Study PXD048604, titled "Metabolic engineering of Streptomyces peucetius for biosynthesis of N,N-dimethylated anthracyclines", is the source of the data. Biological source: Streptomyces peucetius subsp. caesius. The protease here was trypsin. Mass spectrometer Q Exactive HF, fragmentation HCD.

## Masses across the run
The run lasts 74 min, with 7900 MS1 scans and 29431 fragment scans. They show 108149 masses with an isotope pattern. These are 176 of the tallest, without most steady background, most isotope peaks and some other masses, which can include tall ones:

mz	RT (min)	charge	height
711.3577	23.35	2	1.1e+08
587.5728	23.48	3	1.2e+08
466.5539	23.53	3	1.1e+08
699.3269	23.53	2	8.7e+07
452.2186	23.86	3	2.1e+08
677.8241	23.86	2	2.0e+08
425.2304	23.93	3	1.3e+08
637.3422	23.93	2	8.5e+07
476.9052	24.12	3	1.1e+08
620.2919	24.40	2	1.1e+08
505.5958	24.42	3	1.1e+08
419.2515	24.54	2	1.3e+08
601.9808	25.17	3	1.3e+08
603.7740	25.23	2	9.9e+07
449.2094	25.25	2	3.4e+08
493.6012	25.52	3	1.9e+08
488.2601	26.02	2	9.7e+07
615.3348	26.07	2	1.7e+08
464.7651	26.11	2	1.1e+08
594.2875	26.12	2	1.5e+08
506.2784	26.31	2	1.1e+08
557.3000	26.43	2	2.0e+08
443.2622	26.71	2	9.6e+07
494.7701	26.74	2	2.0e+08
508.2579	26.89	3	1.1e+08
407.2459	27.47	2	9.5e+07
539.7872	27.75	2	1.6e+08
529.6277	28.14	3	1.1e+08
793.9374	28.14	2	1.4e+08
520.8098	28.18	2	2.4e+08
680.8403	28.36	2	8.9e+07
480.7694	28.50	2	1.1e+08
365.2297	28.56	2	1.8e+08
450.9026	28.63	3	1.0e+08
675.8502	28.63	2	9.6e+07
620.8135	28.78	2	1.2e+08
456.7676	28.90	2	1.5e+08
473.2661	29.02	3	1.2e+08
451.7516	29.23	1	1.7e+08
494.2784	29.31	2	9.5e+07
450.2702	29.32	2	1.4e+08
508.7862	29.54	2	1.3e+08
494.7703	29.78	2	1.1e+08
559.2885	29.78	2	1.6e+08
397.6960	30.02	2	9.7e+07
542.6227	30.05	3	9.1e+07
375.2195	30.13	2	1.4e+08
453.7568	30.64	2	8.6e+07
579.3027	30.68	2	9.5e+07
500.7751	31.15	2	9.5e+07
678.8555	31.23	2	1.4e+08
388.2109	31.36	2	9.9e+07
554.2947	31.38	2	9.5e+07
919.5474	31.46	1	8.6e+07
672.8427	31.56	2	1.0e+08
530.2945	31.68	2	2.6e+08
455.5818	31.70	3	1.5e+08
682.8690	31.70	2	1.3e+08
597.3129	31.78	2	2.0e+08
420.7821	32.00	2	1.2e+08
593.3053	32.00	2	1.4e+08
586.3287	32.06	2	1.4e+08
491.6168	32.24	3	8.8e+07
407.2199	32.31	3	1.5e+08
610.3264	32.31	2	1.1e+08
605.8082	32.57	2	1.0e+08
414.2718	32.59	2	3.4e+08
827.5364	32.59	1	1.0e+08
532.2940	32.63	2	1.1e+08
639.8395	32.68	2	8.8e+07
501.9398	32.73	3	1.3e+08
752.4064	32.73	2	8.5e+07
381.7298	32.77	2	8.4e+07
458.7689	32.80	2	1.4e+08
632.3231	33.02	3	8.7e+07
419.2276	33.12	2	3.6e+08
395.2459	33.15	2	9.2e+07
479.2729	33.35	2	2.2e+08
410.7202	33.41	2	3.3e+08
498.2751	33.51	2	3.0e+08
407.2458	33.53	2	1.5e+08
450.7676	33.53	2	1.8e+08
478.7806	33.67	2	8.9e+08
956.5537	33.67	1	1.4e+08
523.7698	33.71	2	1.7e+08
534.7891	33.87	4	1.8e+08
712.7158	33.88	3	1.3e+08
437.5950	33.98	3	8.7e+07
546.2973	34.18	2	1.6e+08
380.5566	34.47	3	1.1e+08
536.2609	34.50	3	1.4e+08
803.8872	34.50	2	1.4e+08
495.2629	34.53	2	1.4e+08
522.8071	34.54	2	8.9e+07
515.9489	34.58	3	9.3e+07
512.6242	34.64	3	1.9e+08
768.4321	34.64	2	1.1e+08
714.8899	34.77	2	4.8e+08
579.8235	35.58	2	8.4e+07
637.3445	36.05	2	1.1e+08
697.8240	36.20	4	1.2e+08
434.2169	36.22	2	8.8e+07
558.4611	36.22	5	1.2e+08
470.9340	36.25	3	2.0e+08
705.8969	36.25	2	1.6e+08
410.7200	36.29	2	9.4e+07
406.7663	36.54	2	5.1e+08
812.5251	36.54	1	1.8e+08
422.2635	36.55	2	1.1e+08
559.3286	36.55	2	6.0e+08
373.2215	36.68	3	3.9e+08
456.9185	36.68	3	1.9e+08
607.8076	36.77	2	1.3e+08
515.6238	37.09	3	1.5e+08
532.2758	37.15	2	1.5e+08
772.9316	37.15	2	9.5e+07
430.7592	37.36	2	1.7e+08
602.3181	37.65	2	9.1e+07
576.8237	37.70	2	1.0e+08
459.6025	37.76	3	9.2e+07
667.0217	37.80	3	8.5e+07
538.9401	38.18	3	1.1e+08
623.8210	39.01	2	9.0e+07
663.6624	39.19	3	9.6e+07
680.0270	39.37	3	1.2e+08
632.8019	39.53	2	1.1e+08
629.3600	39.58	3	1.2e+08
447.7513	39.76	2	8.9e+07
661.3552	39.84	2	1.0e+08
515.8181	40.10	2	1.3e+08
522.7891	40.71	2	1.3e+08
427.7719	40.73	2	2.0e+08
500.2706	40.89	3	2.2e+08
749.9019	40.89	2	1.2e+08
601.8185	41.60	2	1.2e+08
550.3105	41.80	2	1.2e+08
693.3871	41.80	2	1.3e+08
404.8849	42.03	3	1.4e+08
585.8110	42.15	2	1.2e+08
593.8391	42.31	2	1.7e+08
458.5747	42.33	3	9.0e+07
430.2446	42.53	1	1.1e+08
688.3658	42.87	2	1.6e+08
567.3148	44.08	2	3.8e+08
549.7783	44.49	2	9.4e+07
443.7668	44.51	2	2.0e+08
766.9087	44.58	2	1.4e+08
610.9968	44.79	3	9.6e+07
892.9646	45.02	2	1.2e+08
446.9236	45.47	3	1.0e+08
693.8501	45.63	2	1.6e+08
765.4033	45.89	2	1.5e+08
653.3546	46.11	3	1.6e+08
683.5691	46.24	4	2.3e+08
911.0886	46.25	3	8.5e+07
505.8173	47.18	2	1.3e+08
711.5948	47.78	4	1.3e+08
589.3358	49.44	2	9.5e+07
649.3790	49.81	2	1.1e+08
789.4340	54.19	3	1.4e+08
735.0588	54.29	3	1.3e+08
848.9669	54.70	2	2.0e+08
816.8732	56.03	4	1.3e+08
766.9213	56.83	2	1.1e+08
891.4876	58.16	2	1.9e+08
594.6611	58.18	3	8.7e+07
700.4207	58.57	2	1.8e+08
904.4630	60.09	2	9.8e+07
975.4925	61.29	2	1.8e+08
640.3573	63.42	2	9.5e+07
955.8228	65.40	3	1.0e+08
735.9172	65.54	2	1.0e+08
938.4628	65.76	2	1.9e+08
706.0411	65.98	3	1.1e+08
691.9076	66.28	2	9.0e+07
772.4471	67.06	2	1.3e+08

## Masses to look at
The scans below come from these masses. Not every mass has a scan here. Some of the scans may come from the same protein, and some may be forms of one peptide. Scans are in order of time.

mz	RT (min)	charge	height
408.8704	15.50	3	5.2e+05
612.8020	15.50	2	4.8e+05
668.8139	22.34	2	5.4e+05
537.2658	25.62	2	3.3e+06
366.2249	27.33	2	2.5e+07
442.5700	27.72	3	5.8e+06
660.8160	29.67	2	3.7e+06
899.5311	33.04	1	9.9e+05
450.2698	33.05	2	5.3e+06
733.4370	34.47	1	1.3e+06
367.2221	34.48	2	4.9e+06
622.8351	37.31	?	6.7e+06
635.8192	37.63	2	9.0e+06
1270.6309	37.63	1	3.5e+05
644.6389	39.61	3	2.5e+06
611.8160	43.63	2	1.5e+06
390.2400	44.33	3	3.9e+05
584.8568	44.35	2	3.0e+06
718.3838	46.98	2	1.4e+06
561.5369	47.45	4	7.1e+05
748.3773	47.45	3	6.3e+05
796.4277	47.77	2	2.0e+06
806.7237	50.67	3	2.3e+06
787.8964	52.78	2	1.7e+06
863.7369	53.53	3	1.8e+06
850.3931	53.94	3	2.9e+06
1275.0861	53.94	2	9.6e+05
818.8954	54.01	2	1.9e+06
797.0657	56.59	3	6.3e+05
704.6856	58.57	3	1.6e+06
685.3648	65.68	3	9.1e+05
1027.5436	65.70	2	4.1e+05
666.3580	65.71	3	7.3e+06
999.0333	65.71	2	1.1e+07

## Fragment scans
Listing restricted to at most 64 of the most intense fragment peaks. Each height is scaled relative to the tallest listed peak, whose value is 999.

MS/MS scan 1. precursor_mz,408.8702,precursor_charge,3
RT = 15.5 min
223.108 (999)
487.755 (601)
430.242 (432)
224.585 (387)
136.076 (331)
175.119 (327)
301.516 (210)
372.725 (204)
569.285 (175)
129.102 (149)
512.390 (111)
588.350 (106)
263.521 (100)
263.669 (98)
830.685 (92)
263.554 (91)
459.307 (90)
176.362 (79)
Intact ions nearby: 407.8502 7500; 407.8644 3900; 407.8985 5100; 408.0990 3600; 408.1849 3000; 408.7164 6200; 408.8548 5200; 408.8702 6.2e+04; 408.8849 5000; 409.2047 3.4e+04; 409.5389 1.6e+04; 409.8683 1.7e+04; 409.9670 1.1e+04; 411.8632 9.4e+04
Peak labels: 136.076 [imm. Y]; 175.119 [y1]; 223.108 [a2]; 372.725 [y6++]; 430.242 [y7++]; 459.307 [y4]; 487.755 [y8++]; 569.285 [y9++]; 588.350 [y5]
Leading candidate: SYDDREGVKR
Posterior probability: 99%
Protein: Single-stranded DNA-binding protein (OGH68_18500, A0ABY6I8T7)

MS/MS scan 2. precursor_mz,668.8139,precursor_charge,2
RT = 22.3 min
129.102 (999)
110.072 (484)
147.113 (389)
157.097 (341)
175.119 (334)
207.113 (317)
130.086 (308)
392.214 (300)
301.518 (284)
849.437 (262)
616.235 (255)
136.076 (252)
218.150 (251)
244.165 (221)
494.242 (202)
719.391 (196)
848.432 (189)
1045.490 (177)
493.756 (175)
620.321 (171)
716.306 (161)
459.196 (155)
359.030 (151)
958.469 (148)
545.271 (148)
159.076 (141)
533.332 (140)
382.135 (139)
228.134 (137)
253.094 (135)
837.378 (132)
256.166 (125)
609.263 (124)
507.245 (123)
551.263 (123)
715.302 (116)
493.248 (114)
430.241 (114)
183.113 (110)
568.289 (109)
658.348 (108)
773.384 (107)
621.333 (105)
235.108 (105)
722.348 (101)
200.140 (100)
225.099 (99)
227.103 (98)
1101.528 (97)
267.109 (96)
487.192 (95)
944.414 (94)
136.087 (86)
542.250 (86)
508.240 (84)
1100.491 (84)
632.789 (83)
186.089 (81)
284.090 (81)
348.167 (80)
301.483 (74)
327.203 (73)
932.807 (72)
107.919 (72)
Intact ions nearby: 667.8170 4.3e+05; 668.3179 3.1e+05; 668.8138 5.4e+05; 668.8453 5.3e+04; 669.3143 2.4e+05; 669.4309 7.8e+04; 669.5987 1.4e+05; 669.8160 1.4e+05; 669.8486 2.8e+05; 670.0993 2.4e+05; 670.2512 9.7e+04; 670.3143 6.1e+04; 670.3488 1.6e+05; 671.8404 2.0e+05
Peak labels: 129.102 [a2]; 157.097 [b2]; 175.119 [y1]; 200.140 [a3]; 228.134 [b3]; 430.241 [y4-CH4SO]; 494.242 [y4]; 545.271 [y5-CH4SO]; 609.263 [y5]; 658.348 [y6-CH4SO]; 722.348 [y6]; 773.384 [y7-CH4SO]; 837.378 [y7]; 1045.490 [y10-CH4SO]
Leading candidate: GVASGQDIDTAM[Oxidation]R
Posterior probability: 99%

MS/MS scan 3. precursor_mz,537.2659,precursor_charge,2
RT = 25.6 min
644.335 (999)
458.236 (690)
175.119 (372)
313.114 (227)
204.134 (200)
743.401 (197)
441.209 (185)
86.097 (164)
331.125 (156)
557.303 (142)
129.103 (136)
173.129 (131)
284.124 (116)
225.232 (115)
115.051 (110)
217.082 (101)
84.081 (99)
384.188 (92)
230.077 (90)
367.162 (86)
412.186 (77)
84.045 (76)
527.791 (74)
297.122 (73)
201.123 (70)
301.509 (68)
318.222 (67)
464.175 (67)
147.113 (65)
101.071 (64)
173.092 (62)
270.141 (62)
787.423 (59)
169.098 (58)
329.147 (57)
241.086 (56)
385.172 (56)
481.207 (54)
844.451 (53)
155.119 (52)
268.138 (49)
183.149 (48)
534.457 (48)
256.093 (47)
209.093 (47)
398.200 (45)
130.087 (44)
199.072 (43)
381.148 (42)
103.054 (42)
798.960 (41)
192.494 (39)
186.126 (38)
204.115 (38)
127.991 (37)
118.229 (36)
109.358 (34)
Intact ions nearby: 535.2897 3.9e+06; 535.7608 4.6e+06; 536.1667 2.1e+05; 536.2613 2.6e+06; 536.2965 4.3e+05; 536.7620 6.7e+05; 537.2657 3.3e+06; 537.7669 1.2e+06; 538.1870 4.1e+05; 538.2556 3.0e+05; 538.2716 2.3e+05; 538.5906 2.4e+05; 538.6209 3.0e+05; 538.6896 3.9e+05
Peak labels: 84.045 [imm. E-H2O]; 115.051 [b2]; 173.129 [int TV-CO]; 175.119 [y1]; 199.072 [int DT-H2O]; 201.123 [int TV]; 217.082 [int DT]; 230.077 [b3]; 284.124 [int PGE]; 313.114 [b4-H2O]; 331.125 [b4]; 412.186 [b5-H2O]; 441.209 [y4-NH3]; 458.236 [y4]; 557.303 [y5]; 644.335 [y6]; 743.401 [y7]; 844.451 [y8]
Leading candidate: GGDTVSVPGER
Posterior probability: 99%

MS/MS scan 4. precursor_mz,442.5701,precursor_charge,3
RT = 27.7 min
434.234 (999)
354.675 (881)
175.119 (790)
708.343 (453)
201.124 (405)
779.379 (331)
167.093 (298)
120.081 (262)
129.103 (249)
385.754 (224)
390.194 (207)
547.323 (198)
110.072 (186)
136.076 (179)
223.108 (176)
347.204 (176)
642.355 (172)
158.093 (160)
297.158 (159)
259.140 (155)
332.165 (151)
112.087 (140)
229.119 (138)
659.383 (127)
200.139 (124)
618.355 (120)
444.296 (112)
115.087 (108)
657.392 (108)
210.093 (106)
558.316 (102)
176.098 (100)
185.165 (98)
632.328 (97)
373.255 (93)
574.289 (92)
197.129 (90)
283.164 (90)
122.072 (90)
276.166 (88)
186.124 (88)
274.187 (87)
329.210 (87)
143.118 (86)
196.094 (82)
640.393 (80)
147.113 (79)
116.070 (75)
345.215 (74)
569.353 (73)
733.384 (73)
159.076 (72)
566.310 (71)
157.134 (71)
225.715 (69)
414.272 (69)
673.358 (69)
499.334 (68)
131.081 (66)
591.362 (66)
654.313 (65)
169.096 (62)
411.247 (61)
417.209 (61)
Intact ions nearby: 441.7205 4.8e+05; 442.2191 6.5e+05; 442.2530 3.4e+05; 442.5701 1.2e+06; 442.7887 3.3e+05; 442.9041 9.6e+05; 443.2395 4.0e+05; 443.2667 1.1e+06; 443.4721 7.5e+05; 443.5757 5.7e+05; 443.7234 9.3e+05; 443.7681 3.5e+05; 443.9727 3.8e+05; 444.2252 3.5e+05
Peak labels: nothing assigned
Leading candidate: no confident match

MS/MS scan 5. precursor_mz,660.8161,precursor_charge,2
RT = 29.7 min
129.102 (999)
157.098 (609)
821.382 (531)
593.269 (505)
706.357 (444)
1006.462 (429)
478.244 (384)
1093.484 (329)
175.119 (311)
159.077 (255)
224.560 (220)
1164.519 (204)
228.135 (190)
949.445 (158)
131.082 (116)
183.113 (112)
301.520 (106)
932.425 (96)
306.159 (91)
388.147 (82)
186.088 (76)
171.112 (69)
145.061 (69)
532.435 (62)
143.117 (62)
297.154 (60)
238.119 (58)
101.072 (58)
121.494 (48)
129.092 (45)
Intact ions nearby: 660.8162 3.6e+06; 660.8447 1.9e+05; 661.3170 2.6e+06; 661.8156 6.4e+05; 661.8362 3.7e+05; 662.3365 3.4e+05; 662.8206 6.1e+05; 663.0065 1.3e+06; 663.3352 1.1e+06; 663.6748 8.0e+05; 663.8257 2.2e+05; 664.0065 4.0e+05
Compared with scan 2, this peptide measures about 16.00 Da lighter. Shared peaks include scan 2's b2, b3 and y1. Moved by the same mass: scan 2's y4 to 478.244, y5 to 593.269, y6 to 706.357, y7 to 821.382.
Peak labels: 101.072 [imm. Q]; 129.102 [a2]; 131.082 [int AS-CO]; 143.117 [int VA-CO]; 145.061 [int SG]; 157.098 [b2]; 159.077 [int AS]; 171.112 [int VA]; 175.119 [y1]; 186.088 [int GQ]; 228.135 [b3]; 297.154 [b4-H2O]; 306.159 [y2]; 388.147 [int SGQD]; 478.244 [y4]; 593.269 [y5]; 706.357 [y6]; 821.382 [y7]; 932.425 [y8-NH3]; 949.445 [y8]; 1006.462 [y9]; 1093.484 [y10]; 1164.519 [y11]
Leading candidate: GVASGQDIDTAMR
Posterior probability: 99%

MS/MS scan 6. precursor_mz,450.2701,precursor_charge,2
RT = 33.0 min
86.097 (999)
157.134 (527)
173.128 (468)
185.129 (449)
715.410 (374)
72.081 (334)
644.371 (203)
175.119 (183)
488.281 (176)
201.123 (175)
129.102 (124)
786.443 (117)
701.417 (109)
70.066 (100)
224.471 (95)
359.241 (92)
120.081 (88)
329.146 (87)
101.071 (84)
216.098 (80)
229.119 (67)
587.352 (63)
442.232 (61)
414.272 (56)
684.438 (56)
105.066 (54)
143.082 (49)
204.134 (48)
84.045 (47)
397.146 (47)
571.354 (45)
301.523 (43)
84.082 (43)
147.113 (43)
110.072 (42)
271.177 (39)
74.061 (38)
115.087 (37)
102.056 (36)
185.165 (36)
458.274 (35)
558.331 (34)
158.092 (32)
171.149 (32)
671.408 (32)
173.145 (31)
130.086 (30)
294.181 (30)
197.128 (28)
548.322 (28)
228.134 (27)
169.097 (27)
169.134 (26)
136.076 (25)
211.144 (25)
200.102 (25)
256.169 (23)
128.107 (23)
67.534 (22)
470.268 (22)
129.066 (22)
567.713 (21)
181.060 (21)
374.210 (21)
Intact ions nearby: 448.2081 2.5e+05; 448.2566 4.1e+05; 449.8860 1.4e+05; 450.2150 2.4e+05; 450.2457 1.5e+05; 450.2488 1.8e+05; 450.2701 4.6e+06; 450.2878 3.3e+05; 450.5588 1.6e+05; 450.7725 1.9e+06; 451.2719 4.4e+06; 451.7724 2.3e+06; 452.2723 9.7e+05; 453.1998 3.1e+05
Peak labels: 72.081 [imm. V]; 84.045 [imm. E-H2O]; 86.097 [imm. L/I]; 101.071 [int AG-CO]; 102.056 [imm. E]; 115.087 [int AA-CO]; 129.066 [int AG]; 143.082 [int AA]; 157.134 [a2]; 158.092 [y1-NH3]; 175.119 [y1]; 185.129 [b2]; 200.102 [int AAG]; 201.123 [int VE-CO]; 228.134 [int AGV]; 229.119 [int VE]; 256.169 [b3]; 271.177 [y2-NH3]; 294.181 [y5++]; 359.241 [y3]; 470.268 [y4-H2O]; 488.281 [y4]; 587.352 [y5]; 644.371 [y6]; 715.410 [y7]; 786.443 [y8]
Leading candidate: LAAGVEALR
Posterior probability: 99%
Protein: Decarboxylase (OGH68_12830, A0ABY6I5K1)

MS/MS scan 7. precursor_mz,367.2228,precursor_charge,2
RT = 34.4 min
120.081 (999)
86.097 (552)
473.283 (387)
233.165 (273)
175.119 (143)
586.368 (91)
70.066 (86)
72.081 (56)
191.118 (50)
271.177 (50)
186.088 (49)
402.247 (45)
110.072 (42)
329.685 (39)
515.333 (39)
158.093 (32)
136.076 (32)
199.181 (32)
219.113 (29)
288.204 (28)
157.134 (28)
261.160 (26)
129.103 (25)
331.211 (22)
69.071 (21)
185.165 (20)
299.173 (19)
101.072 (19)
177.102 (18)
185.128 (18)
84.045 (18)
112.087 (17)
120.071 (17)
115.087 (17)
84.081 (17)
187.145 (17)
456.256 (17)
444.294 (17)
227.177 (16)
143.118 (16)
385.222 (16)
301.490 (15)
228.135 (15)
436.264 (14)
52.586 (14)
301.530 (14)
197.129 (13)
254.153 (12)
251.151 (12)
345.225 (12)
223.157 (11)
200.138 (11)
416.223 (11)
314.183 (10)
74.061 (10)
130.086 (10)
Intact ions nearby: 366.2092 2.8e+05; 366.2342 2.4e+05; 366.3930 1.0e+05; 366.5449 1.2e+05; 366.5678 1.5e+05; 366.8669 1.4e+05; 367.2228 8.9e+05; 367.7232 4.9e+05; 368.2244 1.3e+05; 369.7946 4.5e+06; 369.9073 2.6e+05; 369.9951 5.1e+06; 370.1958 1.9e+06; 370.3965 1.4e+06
Peak labels: 72.081 [imm. V]; 86.097 [imm. L/I]; 112.087 [imm. R-NH3]; 120.081 [imm. F]; 157.134 [int AL-CO]; 158.093 [y1-NH3]; 175.119 [y1]; 185.128 [int AL]; 191.118 [a2]; 219.113 [b2]; 314.183 [y3-NH3]; 331.211 [y3]; 385.222 [b4-H2O]; 444.294 [y4]; 515.333 [y5]; 586.368 [y6]
Leading candidate: FAALGVR
Posterior probability: 95%
Protein: Class I SAM-dependent methyltransferase (OGH68_21875, A0ABY6IA30)

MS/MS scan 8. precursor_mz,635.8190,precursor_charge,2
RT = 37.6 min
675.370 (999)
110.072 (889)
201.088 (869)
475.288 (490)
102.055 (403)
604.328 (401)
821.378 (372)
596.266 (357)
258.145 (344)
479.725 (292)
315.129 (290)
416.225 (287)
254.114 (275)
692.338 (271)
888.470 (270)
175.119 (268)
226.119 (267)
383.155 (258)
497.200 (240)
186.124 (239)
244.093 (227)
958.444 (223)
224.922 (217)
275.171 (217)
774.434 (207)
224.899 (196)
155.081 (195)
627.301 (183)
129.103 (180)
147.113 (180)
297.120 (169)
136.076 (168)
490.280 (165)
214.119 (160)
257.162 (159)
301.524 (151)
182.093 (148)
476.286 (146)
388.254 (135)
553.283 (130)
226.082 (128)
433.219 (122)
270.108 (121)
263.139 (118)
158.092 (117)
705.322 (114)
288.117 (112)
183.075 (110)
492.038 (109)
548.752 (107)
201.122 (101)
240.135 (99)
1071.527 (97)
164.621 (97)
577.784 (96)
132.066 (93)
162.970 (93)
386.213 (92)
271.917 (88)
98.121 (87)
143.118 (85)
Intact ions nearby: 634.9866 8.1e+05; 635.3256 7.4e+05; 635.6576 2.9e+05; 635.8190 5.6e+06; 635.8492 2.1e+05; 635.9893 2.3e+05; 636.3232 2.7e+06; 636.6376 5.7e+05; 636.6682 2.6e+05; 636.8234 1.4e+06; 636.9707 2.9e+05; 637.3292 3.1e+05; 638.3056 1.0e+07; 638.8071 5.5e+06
Peak labels: 102.055 [imm. E]; 129.103 [y1-H2O]; 147.113 [y1]; 155.081 [a2]; 183.075 [b2]; 226.119 [a3]; 254.114 [b3]; 257.162 [y2-H2O]; 258.145 [y2-NH3]; 270.108 [int AES-H2O]; 275.171 [y2]; 288.117 [int AES]; 297.120 [int AEN-H2O]; 315.129 [int AEN]; 383.155 [b4]; 388.254 [y3]; 475.288 [y4]; 497.200 [b5]; 596.266 [b6]; 604.328 [y5]; 627.301 [precursor-NH3++]; 675.370 [y6]; 774.434 [y7]; 888.470 [y8]; 1071.527 [y10-NH3]
Leading candidate: [Gln->pyro-Glu]-QAAENVAESLQK
Posterior probability: 99%
Protein: Single-stranded DNA-binding protein (OGH68_18500, A0ABY6I8T7)

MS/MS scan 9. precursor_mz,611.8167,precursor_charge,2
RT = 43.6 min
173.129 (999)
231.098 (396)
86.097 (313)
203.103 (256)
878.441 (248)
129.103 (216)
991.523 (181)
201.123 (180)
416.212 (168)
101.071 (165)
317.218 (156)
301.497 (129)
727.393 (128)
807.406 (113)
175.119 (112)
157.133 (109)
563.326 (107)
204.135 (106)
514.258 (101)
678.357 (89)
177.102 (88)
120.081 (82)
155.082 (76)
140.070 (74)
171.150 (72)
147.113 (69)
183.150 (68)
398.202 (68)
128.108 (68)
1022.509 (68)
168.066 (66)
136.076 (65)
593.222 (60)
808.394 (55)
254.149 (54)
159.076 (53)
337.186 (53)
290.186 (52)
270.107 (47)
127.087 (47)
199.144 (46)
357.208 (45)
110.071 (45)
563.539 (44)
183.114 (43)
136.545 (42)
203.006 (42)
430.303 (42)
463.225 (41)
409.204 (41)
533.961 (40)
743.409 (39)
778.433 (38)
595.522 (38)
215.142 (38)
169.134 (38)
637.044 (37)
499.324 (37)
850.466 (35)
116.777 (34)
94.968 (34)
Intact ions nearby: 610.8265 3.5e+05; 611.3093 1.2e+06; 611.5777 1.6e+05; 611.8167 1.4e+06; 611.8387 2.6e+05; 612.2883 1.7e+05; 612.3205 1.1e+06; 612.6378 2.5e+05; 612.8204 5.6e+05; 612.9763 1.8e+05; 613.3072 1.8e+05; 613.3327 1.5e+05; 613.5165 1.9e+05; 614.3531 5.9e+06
Peak labels: 86.097 [imm. L/I]; 101.071 [imm. Q]; 120.081 [imm. F]; 175.119 [y1]; 203.103 [a2]; 231.098 [b2]; 563.326 [y4]; 678.357 [y5]; 807.406 [y6]; 878.441 [y7]; 991.523 [y8]
Leading candidate: TELAEDQLFR as its M+1 isotope
Posterior probability: 90%
Protein: PQQ-binding-like beta-propeller repeat protein (OGH68_15595, A0ABY6I9Y1)

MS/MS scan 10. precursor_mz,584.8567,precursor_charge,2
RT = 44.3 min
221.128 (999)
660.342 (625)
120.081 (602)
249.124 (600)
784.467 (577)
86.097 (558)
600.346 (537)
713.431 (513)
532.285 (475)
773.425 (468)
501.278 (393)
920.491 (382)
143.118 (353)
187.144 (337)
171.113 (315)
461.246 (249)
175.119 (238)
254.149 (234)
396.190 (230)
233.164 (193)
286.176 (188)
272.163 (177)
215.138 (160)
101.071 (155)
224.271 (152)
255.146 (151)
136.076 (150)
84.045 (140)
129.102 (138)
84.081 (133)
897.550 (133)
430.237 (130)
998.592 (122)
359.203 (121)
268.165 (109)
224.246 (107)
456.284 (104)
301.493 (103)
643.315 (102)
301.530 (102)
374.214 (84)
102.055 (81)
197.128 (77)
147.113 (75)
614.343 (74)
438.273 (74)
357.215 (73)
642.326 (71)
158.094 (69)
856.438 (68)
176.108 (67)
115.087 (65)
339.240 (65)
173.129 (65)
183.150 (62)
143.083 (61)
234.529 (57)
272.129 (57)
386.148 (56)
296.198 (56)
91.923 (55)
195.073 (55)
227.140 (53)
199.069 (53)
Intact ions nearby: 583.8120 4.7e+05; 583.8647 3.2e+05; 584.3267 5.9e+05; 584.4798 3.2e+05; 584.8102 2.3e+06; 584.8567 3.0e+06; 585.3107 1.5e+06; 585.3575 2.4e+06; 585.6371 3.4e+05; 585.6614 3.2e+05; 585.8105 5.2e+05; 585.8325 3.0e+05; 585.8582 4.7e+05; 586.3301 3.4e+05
Peak labels: 86.097 [imm. L/I]; 143.118 [a2]; 158.094 [y1-NH3]; 171.113 [b2]; 175.119 [y1]; 254.149 [b3-H2O]; 255.146 [y2-NH3]; 268.165 [int ATL-H2O]; 272.163 [b3]; 286.176 [int ATL]; 357.215 [y7++]; 359.203 [y3]; 430.237 [y4]; 438.273 [b5-H2O]; 456.284 [b5]; 501.278 [y5]; 600.346 [y6]; 713.431 [y7]; 784.467 [y8]; 897.550 [b10]; 998.592 [y10]
Leading candidate: VATLALVAASPR
Posterior probability: 99%
Protein: 4-carboxymuconolactone decarboxylase (pcaC, A0ABY6IEK1)
Probable second peptide in the scan: TFFLQASAAGR, charge 2, m/z 584.81; its peaks: 249.124 [b2]; 374.214 [y4]; 396.190 [b3]; 461.246 [y5]; 532.285 [y6]; 660.342 [y7]; 773.425 [y8]; 920.491 [y9]

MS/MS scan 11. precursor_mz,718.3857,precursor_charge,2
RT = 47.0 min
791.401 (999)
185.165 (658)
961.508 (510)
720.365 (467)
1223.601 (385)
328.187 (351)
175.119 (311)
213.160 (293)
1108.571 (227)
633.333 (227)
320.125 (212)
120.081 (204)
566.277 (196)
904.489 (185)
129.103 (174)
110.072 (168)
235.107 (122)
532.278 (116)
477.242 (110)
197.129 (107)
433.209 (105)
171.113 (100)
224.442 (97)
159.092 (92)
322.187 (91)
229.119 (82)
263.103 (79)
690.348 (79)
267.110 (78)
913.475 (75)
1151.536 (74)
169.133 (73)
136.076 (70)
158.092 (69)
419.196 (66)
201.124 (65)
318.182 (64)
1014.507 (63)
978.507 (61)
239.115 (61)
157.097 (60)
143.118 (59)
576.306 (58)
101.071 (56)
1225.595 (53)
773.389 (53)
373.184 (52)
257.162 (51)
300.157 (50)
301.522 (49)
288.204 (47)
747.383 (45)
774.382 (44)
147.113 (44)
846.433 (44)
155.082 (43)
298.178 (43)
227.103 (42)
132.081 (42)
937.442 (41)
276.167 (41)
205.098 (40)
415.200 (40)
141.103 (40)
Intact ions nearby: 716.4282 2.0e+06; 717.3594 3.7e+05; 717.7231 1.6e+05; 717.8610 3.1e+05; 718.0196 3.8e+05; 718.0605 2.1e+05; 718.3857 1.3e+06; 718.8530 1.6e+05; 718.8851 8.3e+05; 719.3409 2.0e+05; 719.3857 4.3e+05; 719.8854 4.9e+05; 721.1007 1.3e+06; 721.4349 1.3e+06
Peak labels: 120.081 [imm. F]; 129.103 [int GV-CO]; 143.118 [int GI-CO]; 157.097 [int GV]; 158.092 [y1-NH3]; 171.113 [int GI]; 175.119 [y1]; 185.165 [a2]; 201.124 [int ID-CO]; 205.098 [int FG]; 213.160 [b2]; 229.119 [int ID]; 235.107 [int DF-CO]; 263.103 [int DF]; 276.167 [y2]; 318.182 [int FGI]; 320.125 [int DFG]; 328.187 [b3]; 373.184 [y3-NH3]; 433.209 [int IDFG]; 477.242 [y4]; 532.278 [b5]; 576.306 [y5]; 633.333 [y6]; 720.365 [y7]; 773.389 [y8-H2O]; 774.382 [y8-NH3]; 791.401 [y8]; 904.489 [y9]; 961.508 [y10]; 1108.571 [y11]; 1223.601 [y12]
Leading candidate: VIDFGIASGVSNTR
Posterior probability: 99%
Protein: PQQ-binding-like beta-propeller repeat protein (OGH68_15595, A0ABY6I9Y1)

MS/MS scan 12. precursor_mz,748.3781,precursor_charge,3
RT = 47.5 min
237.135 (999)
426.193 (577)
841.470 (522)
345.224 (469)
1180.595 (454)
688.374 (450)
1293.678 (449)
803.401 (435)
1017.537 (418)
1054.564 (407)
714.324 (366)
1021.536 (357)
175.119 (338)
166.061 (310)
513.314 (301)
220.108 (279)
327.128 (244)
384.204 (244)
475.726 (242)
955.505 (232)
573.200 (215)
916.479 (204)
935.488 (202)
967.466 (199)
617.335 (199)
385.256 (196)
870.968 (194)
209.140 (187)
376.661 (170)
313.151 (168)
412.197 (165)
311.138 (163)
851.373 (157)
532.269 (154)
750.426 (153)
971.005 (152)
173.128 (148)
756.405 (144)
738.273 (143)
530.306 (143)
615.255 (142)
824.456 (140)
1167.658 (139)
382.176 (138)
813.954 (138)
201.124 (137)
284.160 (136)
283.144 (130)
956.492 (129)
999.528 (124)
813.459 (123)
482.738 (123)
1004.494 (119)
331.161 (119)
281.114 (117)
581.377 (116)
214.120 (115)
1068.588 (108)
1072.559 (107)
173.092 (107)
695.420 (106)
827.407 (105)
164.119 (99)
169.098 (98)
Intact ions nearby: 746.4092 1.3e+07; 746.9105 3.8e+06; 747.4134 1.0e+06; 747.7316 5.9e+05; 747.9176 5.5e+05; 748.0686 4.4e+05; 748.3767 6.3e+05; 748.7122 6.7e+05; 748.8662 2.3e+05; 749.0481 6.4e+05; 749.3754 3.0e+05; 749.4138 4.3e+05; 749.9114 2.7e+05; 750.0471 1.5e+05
Peak labels: 175.119 [y1]; 209.140 [a2]; 237.135 [b2]; 384.204 [b3]; 426.193 [b8++]; 475.726 [b9++]; 530.306 [y5]; 532.269 [b10++]; 617.335 [y6]; 688.374 [y7]; 714.324 [b7]; 756.405 [y14-H2O++]; 803.401 [y8]; 851.373 [b8]; 916.479 [y9]; 999.528 [y10-H2O]; 1017.537 [y10]; 1180.595 [y11]; 1293.678 [y12]
Leading candidate: VHFGSADHVLYTLDASGGQLR
Posterior probability: 99%
Protein: PQQ-binding-like beta-propeller repeat protein (OGH68_15595, A0ABY6I9Y1)

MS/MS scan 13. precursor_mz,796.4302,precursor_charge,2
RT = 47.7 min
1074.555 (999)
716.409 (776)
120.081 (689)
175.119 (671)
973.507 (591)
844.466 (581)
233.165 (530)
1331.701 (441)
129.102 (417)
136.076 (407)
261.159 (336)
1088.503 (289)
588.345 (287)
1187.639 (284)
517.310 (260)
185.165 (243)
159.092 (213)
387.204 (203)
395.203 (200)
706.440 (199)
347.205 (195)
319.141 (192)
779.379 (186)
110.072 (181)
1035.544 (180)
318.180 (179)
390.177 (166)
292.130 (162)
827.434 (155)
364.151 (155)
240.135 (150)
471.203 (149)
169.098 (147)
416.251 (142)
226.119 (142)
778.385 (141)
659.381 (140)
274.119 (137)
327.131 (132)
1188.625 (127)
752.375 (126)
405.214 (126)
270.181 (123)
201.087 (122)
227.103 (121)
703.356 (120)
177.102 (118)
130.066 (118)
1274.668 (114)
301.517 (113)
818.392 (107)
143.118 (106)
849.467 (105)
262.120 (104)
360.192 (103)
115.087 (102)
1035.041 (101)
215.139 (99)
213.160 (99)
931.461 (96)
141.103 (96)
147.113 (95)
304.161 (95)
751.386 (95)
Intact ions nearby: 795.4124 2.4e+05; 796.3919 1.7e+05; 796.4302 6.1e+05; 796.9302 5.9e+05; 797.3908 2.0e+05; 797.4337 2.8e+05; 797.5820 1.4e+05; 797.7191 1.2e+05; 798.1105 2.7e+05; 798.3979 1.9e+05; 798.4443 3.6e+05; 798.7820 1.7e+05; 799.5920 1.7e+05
Peak labels: 120.081 [imm. F]; 175.119 [y1]; 215.139 [int LT]; 233.165 [a2]; 261.159 [b2]; 274.119 [int FGS-H2O]; 292.130 [int FGS]; 318.180 [b3]; 347.205 [y3]; 387.204 [b4-H2O]; 405.214 [b4]; 517.310 [y5]; 588.345 [y6]; 659.381 [y7]; 716.409 [y8]; 827.434 [y9-NH3]; 844.466 [y9]; 973.507 [y10]; 1074.555 [y11]; 1187.639 [y12]; 1274.668 [y13]; 1331.701 [y14]
Leading candidate: LFGSLTEQGAAGLTAR
Posterior probability: 99%

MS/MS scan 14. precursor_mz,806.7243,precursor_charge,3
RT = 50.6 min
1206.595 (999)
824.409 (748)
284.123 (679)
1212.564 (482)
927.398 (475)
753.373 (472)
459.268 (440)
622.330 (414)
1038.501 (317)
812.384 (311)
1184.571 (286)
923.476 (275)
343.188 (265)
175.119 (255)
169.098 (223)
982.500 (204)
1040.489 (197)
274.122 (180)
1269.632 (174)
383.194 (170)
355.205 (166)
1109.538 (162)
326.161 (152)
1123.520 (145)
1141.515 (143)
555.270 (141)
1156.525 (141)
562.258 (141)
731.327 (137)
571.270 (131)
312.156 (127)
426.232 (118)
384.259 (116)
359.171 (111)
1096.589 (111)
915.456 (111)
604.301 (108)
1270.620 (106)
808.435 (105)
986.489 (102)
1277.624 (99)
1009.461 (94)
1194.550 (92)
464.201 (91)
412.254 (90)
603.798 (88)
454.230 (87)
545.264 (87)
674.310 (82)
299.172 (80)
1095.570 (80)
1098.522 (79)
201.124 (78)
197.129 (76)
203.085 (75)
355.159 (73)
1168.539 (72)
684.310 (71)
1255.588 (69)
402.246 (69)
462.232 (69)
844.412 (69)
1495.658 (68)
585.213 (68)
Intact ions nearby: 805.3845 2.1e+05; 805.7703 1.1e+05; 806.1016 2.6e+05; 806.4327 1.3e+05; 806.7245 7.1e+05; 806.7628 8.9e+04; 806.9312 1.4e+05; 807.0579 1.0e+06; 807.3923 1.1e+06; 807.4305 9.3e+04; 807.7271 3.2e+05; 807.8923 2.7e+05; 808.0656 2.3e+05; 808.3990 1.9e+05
Peak labels: 169.098 [int AP]; 175.119 [y1]; 203.085 [int AM]; 284.123 [int PAD]; 326.161 [b2-NH3]; 343.188 [b2]; 355.159 [int APAD]; 383.194 [int PADV]; 402.246 [y4]; 454.230 [int PADVA]; 459.268 [y5]; 464.201 [b7++]; 555.270 [b4]; 562.258 [b9-H2O++]; 571.270 [b9++]; 585.213 [int PDEQD]; 603.798 [y12++]; 604.301 [y12++ isotope]; 622.330 [y6]; 684.310 [b5]; 753.373 [y7]; 824.409 [y8]; 923.476 [y9]; 927.398 [b7]; 1038.501 [y10]; 1040.489 [b8]; 1109.538 [y11]; 1123.520 [b9-H2O]; 1141.515 [b9]; 1184.571 [a10]; 1194.550 [b10-H2O]; 1206.595 [y12]; 1212.564 [b10]; 1277.624 [y13]; 1495.658 [b13]
Leading candidate: WRPDEQDLTAPADVAMYGGVAR
Posterior probability: 99%

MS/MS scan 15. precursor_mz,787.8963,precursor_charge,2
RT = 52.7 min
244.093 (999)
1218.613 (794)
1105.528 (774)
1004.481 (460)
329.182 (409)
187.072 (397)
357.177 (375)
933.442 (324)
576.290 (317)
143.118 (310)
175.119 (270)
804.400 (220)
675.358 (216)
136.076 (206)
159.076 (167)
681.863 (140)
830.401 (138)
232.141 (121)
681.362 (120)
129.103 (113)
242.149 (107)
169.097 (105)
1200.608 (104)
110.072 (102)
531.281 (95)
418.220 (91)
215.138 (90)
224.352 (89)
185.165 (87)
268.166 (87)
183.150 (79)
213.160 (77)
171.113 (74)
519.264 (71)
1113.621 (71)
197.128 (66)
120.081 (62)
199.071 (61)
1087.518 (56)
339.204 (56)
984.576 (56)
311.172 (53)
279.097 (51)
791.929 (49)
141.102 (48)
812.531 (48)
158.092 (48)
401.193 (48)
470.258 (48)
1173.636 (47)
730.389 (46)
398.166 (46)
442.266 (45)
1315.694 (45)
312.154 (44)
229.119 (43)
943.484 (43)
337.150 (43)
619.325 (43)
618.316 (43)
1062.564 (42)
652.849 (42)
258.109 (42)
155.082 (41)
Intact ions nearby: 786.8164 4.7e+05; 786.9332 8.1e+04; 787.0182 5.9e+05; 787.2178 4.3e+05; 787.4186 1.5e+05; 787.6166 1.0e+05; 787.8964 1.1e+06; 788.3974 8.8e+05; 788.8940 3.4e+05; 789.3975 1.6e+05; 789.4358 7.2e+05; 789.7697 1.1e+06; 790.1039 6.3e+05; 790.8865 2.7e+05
Peak labels: 143.118 [int GI-CO]; 158.092 [y1-NH3]; 159.076 [a2]; 171.113 [int GI]; 175.119 [y1]; 187.072 [b2]; 197.128 [int LT-H2O]; 215.138 [int LT]; 229.119 [int EV]; 232.141 [y2]; 242.149 [int AGI]; 244.093 [b3]; 329.182 [a4]; 357.177 [b4]; 401.193 [y3-NH3]; 418.220 [y3]; 442.266 [a5]; 470.258 [b5]; 519.264 [y4]; 576.290 [y5]; 675.358 [y6]; 804.400 [y7]; 933.442 [y8]; 1004.481 [y9]; 1087.518 [y10-H2O]; 1105.528 [y10]; 1200.608 [y11-H2O]; 1218.613 [y11]
Leading candidate: DAGILTAEEVGTWGR
Posterior probability: 99%
Protein: Decarboxylase (OGH68_12830, A0ABY6I5K1)

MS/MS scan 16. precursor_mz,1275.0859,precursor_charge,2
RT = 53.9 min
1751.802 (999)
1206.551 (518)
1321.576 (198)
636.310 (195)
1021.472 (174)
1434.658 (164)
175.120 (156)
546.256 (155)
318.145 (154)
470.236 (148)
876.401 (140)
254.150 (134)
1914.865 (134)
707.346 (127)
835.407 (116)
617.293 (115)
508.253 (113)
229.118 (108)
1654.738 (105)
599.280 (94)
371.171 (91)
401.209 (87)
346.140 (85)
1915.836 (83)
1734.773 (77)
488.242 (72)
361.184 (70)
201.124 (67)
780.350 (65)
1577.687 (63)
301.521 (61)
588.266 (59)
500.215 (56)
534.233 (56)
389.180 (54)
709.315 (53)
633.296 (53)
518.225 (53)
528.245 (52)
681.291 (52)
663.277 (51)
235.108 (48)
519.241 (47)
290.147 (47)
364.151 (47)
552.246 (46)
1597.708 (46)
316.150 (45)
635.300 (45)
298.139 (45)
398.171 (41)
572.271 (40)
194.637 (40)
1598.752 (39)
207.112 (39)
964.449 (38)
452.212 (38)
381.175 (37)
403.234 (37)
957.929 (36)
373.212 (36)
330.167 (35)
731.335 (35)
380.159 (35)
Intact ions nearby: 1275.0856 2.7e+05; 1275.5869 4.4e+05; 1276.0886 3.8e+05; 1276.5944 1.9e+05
Peak labels: 175.120 [y1]; 201.124 [int TV]; 207.112 [int SF-CO]; 229.118 [int VE]; 235.108 [int SF]; 254.150 [b3-H2O]; 290.147 [y2]; 298.139 [int VES-H2O]; 316.150 [int VES]; 318.145 [int YPG]; 330.167 [int TVE]; 346.140 [int ESF-H2O]; 361.184 [y3]; 364.151 [int ESF]; 380.159 [int SFY-H2O]; 398.171 [int SFY]; 401.209 [b4]; 488.242 [b5]; 508.253 [y4]; 546.256 [int PGYLD]; 617.293 [b6-H2O]; 635.300 [b6]; 636.310 [y6]; 707.346 [y7]; 709.315 [y14-NH3++]; 780.350 [b7-H2O]; 835.407 [y8]; 876.401 [y17++]; 957.929 [y18++]; 964.449 [y9]; 1021.472 [y10]; 1206.551 [y12]; 1321.576 [y13]; 1434.658 [y14]; 1597.708 [y15]; 1654.738 [y16]; 1734.773 [y17-NH3]; 1751.802 [y17]; 1914.865 [y18]
Leading candidate: ATVESFYPGYLDGQGEQAGAFADR
Posterior probability: 99%

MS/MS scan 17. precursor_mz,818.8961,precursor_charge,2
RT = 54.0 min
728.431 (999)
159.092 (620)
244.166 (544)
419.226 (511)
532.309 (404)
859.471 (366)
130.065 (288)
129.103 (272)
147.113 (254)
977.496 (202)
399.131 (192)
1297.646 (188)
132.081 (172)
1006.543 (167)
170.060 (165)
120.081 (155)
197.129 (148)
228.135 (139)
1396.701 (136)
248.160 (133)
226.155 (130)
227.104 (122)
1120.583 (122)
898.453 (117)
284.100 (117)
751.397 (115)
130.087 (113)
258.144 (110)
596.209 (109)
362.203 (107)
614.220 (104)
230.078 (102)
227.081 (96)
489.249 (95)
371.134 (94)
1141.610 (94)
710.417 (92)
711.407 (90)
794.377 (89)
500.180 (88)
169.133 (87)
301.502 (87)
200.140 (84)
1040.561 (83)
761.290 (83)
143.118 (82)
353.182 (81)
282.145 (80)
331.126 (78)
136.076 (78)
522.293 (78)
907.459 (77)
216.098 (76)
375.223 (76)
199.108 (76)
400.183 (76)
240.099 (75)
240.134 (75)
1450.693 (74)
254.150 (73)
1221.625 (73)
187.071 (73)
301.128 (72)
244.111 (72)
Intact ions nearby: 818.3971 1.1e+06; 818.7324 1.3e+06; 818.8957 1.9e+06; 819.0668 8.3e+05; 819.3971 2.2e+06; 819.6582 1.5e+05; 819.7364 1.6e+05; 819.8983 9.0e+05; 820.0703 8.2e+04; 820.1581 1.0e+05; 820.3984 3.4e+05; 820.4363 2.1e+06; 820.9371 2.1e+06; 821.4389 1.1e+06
Peak labels: 120.081 [imm. F]; 129.103 [y1-H2O]; 130.087 [y1-NH3]; 147.113 [y1]; 159.092 [imm. W]; 169.133 [int PV-CO]; 197.129 [int PV]; 216.098 [int TN]; 230.078 [int GGD]; 244.111 [b2]; 248.160 [y2]; 301.128 [b3]; 331.126 [int DTN]; 362.203 [y3]; 419.226 [y4]; 532.309 [y5]; 614.220 [b6-NH3]; 710.417 [y7-H2O]; 711.407 [y7-NH3]; 728.431 [y7]; 761.290 [b7-NH3]; 859.471 [y8]; 1006.543 [y9]; 1120.583 [y10]; 1221.625 [y11]; 1450.693 [y14]
Leading candidate: WGGDTNFMPVIGNTK
Posterior probability: 99%

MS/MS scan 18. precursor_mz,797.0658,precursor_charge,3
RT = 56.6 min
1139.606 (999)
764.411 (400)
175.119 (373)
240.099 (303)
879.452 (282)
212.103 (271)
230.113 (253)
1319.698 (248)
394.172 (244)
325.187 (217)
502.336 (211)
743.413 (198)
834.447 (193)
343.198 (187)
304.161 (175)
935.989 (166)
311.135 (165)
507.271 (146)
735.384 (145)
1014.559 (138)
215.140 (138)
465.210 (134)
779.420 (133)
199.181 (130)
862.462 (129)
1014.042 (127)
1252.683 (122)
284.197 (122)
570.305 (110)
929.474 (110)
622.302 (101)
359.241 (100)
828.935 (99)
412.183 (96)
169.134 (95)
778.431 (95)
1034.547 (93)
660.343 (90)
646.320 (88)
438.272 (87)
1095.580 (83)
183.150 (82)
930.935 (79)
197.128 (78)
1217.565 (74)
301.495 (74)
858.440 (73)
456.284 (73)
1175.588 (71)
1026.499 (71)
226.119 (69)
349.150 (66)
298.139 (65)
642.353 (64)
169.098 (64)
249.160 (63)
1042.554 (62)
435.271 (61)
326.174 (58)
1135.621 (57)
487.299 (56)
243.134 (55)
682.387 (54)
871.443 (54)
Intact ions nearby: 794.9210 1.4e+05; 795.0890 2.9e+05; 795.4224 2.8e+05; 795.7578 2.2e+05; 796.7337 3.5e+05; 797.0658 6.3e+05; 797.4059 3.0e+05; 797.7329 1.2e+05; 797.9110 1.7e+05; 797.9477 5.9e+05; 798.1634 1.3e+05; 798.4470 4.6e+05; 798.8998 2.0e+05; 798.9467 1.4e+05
Peak labels: nothing assigned
Leading candidate: no confident match
Part of the spectrum fits: QTLLPLADTPADLAR, charge 2, m/z 797.95; its peaks: 175.119 [y1]; 230.113 [b2]; 343.198 [b3]; 359.241 [y3]; 456.284 [b4]; 642.353 [y6]; 929.474 [y9]; 1042.554 [y10]; 1139.606 [y11]; 1252.683 [y12]

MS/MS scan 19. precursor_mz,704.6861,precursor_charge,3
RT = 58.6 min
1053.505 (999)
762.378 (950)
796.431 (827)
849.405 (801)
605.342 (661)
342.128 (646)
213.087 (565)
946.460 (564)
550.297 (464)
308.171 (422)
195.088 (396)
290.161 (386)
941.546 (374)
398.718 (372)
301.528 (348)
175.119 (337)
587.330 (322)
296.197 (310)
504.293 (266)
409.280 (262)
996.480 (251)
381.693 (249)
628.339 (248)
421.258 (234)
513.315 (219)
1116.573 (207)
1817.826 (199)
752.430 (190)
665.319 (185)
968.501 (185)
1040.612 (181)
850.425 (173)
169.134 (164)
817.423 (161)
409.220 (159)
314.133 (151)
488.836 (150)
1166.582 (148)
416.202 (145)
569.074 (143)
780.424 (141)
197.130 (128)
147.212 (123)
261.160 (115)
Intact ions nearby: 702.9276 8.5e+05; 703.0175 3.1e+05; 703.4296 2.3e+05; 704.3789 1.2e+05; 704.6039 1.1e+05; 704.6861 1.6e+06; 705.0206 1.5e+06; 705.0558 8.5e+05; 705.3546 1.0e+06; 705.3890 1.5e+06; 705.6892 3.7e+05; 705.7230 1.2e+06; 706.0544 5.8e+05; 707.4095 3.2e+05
Peak labels: 169.134 [int PV-CO]; 175.119 [y1]; 195.088 [b2]; 197.130 [int PV]; 213.087 [int PD]; 290.161 [b3-H2O]; 308.171 [b3]; 314.133 [int TPD]; 342.128 [int PDE]; 381.693 [y6++]; 409.220 [b8++]; 416.202 [y7-H2O++]; 421.258 [y3]; 504.293 [b5]; 550.297 [y4]; 587.330 [b6-H2O]; 605.342 [b6]; 665.319 [y5]; 762.378 [y6]; 817.423 [b8]; 849.405 [y7]; 946.460 [b9]; 996.480 [y8]; 1053.505 [y9]; 1116.573 [b11]; 1166.582 [y10]
Leading candidate: HGLPVTPDEIGFSPDEFVR
Posterior probability: 99%

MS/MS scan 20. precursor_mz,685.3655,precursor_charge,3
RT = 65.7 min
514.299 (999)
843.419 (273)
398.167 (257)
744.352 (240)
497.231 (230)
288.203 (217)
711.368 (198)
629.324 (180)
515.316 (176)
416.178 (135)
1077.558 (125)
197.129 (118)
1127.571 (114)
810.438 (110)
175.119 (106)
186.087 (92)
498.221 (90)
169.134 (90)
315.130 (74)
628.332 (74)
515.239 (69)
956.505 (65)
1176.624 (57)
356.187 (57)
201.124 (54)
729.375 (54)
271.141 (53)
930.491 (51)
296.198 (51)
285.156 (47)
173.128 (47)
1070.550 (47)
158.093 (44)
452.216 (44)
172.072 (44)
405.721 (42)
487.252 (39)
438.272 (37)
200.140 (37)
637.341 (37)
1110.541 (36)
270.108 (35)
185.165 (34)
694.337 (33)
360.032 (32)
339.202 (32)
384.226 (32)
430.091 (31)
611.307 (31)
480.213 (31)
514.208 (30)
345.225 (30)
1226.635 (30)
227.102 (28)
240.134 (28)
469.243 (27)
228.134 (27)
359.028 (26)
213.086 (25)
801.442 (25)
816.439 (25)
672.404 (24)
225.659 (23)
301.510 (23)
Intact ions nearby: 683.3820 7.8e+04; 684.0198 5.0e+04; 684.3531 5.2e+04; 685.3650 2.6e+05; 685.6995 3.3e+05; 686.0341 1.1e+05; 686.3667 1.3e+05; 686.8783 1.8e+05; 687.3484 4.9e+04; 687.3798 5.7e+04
Peak labels: 158.093 [a2]; 172.072 [int GN]; 173.128 [int TV-CO]; 175.119 [y1]; 186.087 [b2]; 200.140 [int NL-CO]; 201.124 [int TV]; 213.086 [int DP]; 227.102 [int PE]; 228.134 [int NL]; 271.141 [int VGN]; 285.156 [int GNL]; 288.203 [y2]; 315.130 [b3]; 384.226 [int VGNL]; 398.167 [b4-H2O]; 416.178 [b4]; 497.231 [b5-H2O]; 514.299 [y4]; 611.307 [y5-H2O]; 628.332 [b6]; 629.324 [y5]; 711.368 [b7-H2O]; 729.375 [b7]; 744.352 [y6]; 810.438 [b8-H2O]; 843.419 [y7]; 956.505 [y8]; 1070.550 [y9]; 1110.541 [y10-NH3]; 1127.571 [y10]; 1226.635 [y11]
Leading candidate: [Carbamidomethyl]-AGETVITVVGNLVDDPELR
Posterior probability: 70%
Protein: Single-stranded DNA-binding protein (OGH68_18500, A0ABY6I8T7), if the peptide is right

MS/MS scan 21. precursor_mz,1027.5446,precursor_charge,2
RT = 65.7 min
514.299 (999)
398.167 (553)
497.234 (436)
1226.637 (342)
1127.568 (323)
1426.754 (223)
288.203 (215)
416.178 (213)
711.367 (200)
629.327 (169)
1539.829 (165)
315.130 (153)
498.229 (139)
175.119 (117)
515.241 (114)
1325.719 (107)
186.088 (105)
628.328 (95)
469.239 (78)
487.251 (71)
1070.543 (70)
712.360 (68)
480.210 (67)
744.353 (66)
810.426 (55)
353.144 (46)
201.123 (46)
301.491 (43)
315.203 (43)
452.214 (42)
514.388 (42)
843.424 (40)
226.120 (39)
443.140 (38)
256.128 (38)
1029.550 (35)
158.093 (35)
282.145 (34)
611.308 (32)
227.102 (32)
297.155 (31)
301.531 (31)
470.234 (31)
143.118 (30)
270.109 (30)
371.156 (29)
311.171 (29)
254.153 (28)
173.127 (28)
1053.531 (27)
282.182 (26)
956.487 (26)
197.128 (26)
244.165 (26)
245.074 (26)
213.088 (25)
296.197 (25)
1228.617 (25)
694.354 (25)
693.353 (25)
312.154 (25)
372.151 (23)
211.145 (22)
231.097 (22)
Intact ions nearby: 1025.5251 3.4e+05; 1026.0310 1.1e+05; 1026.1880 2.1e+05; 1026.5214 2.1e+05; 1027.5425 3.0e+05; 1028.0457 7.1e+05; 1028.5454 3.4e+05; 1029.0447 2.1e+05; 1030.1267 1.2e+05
Peak labels: 158.093 [a2]; 173.127 [int TV-CO]; 175.119 [y1]; 186.088 [b2]; 201.123 [int TV]; 213.088 [int DP]; 227.102 [int PE]; 231.097 [int ET]; 288.203 [y2]; 315.130 [b3]; 398.167 [b4-H2O]; 416.178 [b4]; 487.251 [a5]; 497.234 [b5-H2O]; 514.299 [y4]; 515.241 [b5]; 628.328 [b6]; 629.327 [y5]; 711.367 [b7-H2O]; 744.353 [y6]; 843.424 [y7]; 1053.531 [y9-NH3]; 1070.543 [y9]; 1127.568 [y10]; 1226.637 [y11]; 1325.719 [y12]; 1426.754 [y13]; 1539.829 [y14]
Leading candidate: [Carbamidomethyl]-AGETVITVVGNLVDDPELR
Posterior probability: 75%
Protein: Single-stranded DNA-binding protein (OGH68_18500, A0ABY6I8T7), if the peptide is right

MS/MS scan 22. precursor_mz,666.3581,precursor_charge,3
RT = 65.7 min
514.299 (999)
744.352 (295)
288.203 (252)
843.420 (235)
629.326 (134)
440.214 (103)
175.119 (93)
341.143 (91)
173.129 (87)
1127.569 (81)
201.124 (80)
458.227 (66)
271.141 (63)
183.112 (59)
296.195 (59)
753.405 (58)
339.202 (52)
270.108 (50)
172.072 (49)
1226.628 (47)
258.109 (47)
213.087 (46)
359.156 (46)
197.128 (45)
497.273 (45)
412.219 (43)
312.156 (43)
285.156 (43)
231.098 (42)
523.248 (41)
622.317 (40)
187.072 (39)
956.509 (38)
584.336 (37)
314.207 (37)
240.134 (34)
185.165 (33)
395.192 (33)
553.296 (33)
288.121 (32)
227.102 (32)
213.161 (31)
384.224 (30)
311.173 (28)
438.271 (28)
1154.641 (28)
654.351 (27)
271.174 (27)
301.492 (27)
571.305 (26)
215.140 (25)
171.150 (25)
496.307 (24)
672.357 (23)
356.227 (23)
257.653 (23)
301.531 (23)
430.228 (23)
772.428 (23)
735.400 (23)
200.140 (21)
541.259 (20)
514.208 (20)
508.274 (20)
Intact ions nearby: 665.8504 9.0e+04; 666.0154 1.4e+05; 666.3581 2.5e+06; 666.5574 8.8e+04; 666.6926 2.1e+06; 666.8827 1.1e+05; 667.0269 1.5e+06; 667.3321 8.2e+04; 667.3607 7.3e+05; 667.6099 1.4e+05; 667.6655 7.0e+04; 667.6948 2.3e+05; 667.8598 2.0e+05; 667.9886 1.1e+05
Peak labels: 172.072 [int GN]; 173.129 [int TV-CO]; 175.119 [y1]; 183.112 [int TV-H2O]; 185.165 [int VI-CO]; 187.072 [int GE]; 197.128 [int IT-H2O]; 201.124 [int TV]; 213.087 [int DP]; 213.161 [int VI]; 215.140 [int IT]; 227.102 [int PE]; 231.098 [int ET]; 257.653 [y4++]; 258.109 [b3]; 270.108 [int GET-H2O]; 271.141 [int VGN]; 271.174 [y2-NH3]; 285.156 [int GNL]; 288.121 [int GET]; 288.203 [y2]; 296.195 [int TVI-H2O]; 314.207 [int TVI]; 341.143 [b4-H2O]; 359.156 [b4]; 384.224 [int VGNL]; 430.228 [a5]; 440.214 [b5-H2O]; 458.227 [b5]; 497.273 [y4-NH3]; 514.299 [y4]; 553.296 [b6-H2O]; 571.305 [b6]; 629.326 [y5]; 654.351 [b7-H2O]; 672.357 [b7]; 744.352 [y6]; 843.420 [y7]; 956.509 [y8]; 1127.569 [y10]; 1154.641 [b12]; 1226.628 [y11]
Leading candidate: AGETVITVVGNLVDDPELR
Posterior probability: 99%
Protein: Single-stranded DNA-binding protein (OGH68_18500, A0ABY6I8T7)

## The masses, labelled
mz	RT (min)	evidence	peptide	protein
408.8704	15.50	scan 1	SYDDREGVKR	Single-stranded DNA-binding protein (A0ABY6I8T7)
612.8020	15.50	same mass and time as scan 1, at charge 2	SYDDREGVKR	Single-stranded DNA-binding protein (A0ABY6I8T7)
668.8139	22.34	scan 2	GVASGQDIDTAM[Oxidation]R	-
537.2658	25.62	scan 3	GGDTVSVPGER	-
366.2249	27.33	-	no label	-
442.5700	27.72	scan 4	no label	-
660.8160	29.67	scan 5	GVASGQDIDTAMR	-
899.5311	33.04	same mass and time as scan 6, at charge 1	LAAGVEALR	Decarboxylase (A0ABY6I5K1)
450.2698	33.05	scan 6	LAAGVEALR	Decarboxylase (A0ABY6I5K1)
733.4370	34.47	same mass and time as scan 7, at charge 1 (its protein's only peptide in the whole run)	FAALGVR	Class I SAM-dependent methyltransferase (A0ABY6IA30) (rests on one peptide)
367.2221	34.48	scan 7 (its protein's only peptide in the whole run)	FAALGVR	Class I SAM-dependent methyltransferase (A0ABY6IA30) (rests on one peptide)
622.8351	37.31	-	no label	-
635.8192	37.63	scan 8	[Gln->pyro-Glu]-QAAENVAESLQK	Single-stranded DNA-binding protein (A0ABY6I8T7)
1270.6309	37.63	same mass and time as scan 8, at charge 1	[Gln->pyro-Glu]-QAAENVAESLQK	Single-stranded DNA-binding protein (A0ABY6I8T7)
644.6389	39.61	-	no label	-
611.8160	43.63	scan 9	TELAEDQLFR as its M+1 isotope	PQQ-binding-like beta-propeller repeat protein (A0ABY6I9Y1)
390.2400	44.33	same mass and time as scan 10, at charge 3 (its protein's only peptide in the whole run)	VATLALVAASPR	pcaC (rests on one peptide)
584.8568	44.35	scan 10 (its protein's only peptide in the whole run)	VATLALVAASPR	pcaC (rests on one peptide)
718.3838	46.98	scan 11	VIDFGIASGVSNTR	PQQ-binding-like beta-propeller repeat protein (A0ABY6I9Y1)
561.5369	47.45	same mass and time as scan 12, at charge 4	VHFGSADHVLYTLDASGGQLR	PQQ-binding-like beta-propeller repeat protein (A0ABY6I9Y1)
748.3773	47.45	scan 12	VHFGSADHVLYTLDASGGQLR	PQQ-binding-like beta-propeller repeat protein (A0ABY6I9Y1)
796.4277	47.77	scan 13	LFGSLTEQGAAGLTAR	-
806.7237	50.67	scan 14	WRPDEQDLTAPADVAMYGGVAR	-
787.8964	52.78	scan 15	DAGILTAEEVGTWGR	Decarboxylase (A0ABY6I5K1)
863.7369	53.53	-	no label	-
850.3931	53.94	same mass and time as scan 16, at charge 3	ATVESFYPGYLDGQGEQAGAFADR	-
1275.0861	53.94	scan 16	ATVESFYPGYLDGQGEQAGAFADR	-
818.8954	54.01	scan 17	WGGDTNFMPVIGNTK	-
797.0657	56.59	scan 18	no label	-
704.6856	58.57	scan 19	HGLPVTPDEIGFSPDEFVR	-
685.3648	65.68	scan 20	[Carbamidomethyl]-AGETVITVVGNLVDDPELR (uncertain)	Single-stranded DNA-binding protein (A0ABY6I8T7), if the peptide is right
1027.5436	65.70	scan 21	[Carbamidomethyl]-AGETVITVVGNLVDDPELR (uncertain)	Single-stranded DNA-binding protein (A0ABY6I8T7), if the peptide is right
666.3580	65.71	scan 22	AGETVITVVGNLVDDPELR	Single-stranded DNA-binding protein (A0ABY6I8T7)
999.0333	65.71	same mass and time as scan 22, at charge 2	AGETVITVVGNLVDDPELR	Single-stranded DNA-binding protein (A0ABY6I8T7)

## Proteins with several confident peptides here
- Scans 1, 8 and 22: 3 peptides of Single-stranded DNA-binding protein (OGH68_18500, A0ABY6I8T7). These scans cover residues 2-20, 62-73 and 87-96 of its 193 residues. Scans 20 and 21 may belong here too.
- Scans 6 and 15: 2 peptides of Decarboxylase (OGH68_12830, A0ABY6I5K1). These scans cover residues 56-64 and 151-165 of its 242 residues.
- Scans 9, 11 and 12: 3 peptides of PQQ-binding-like beta-propeller repeat protein (OGH68_15595, A0ABY6I9Y1). These scans cover residues 47-56, 152-165 and 719-739 of its 784 residues.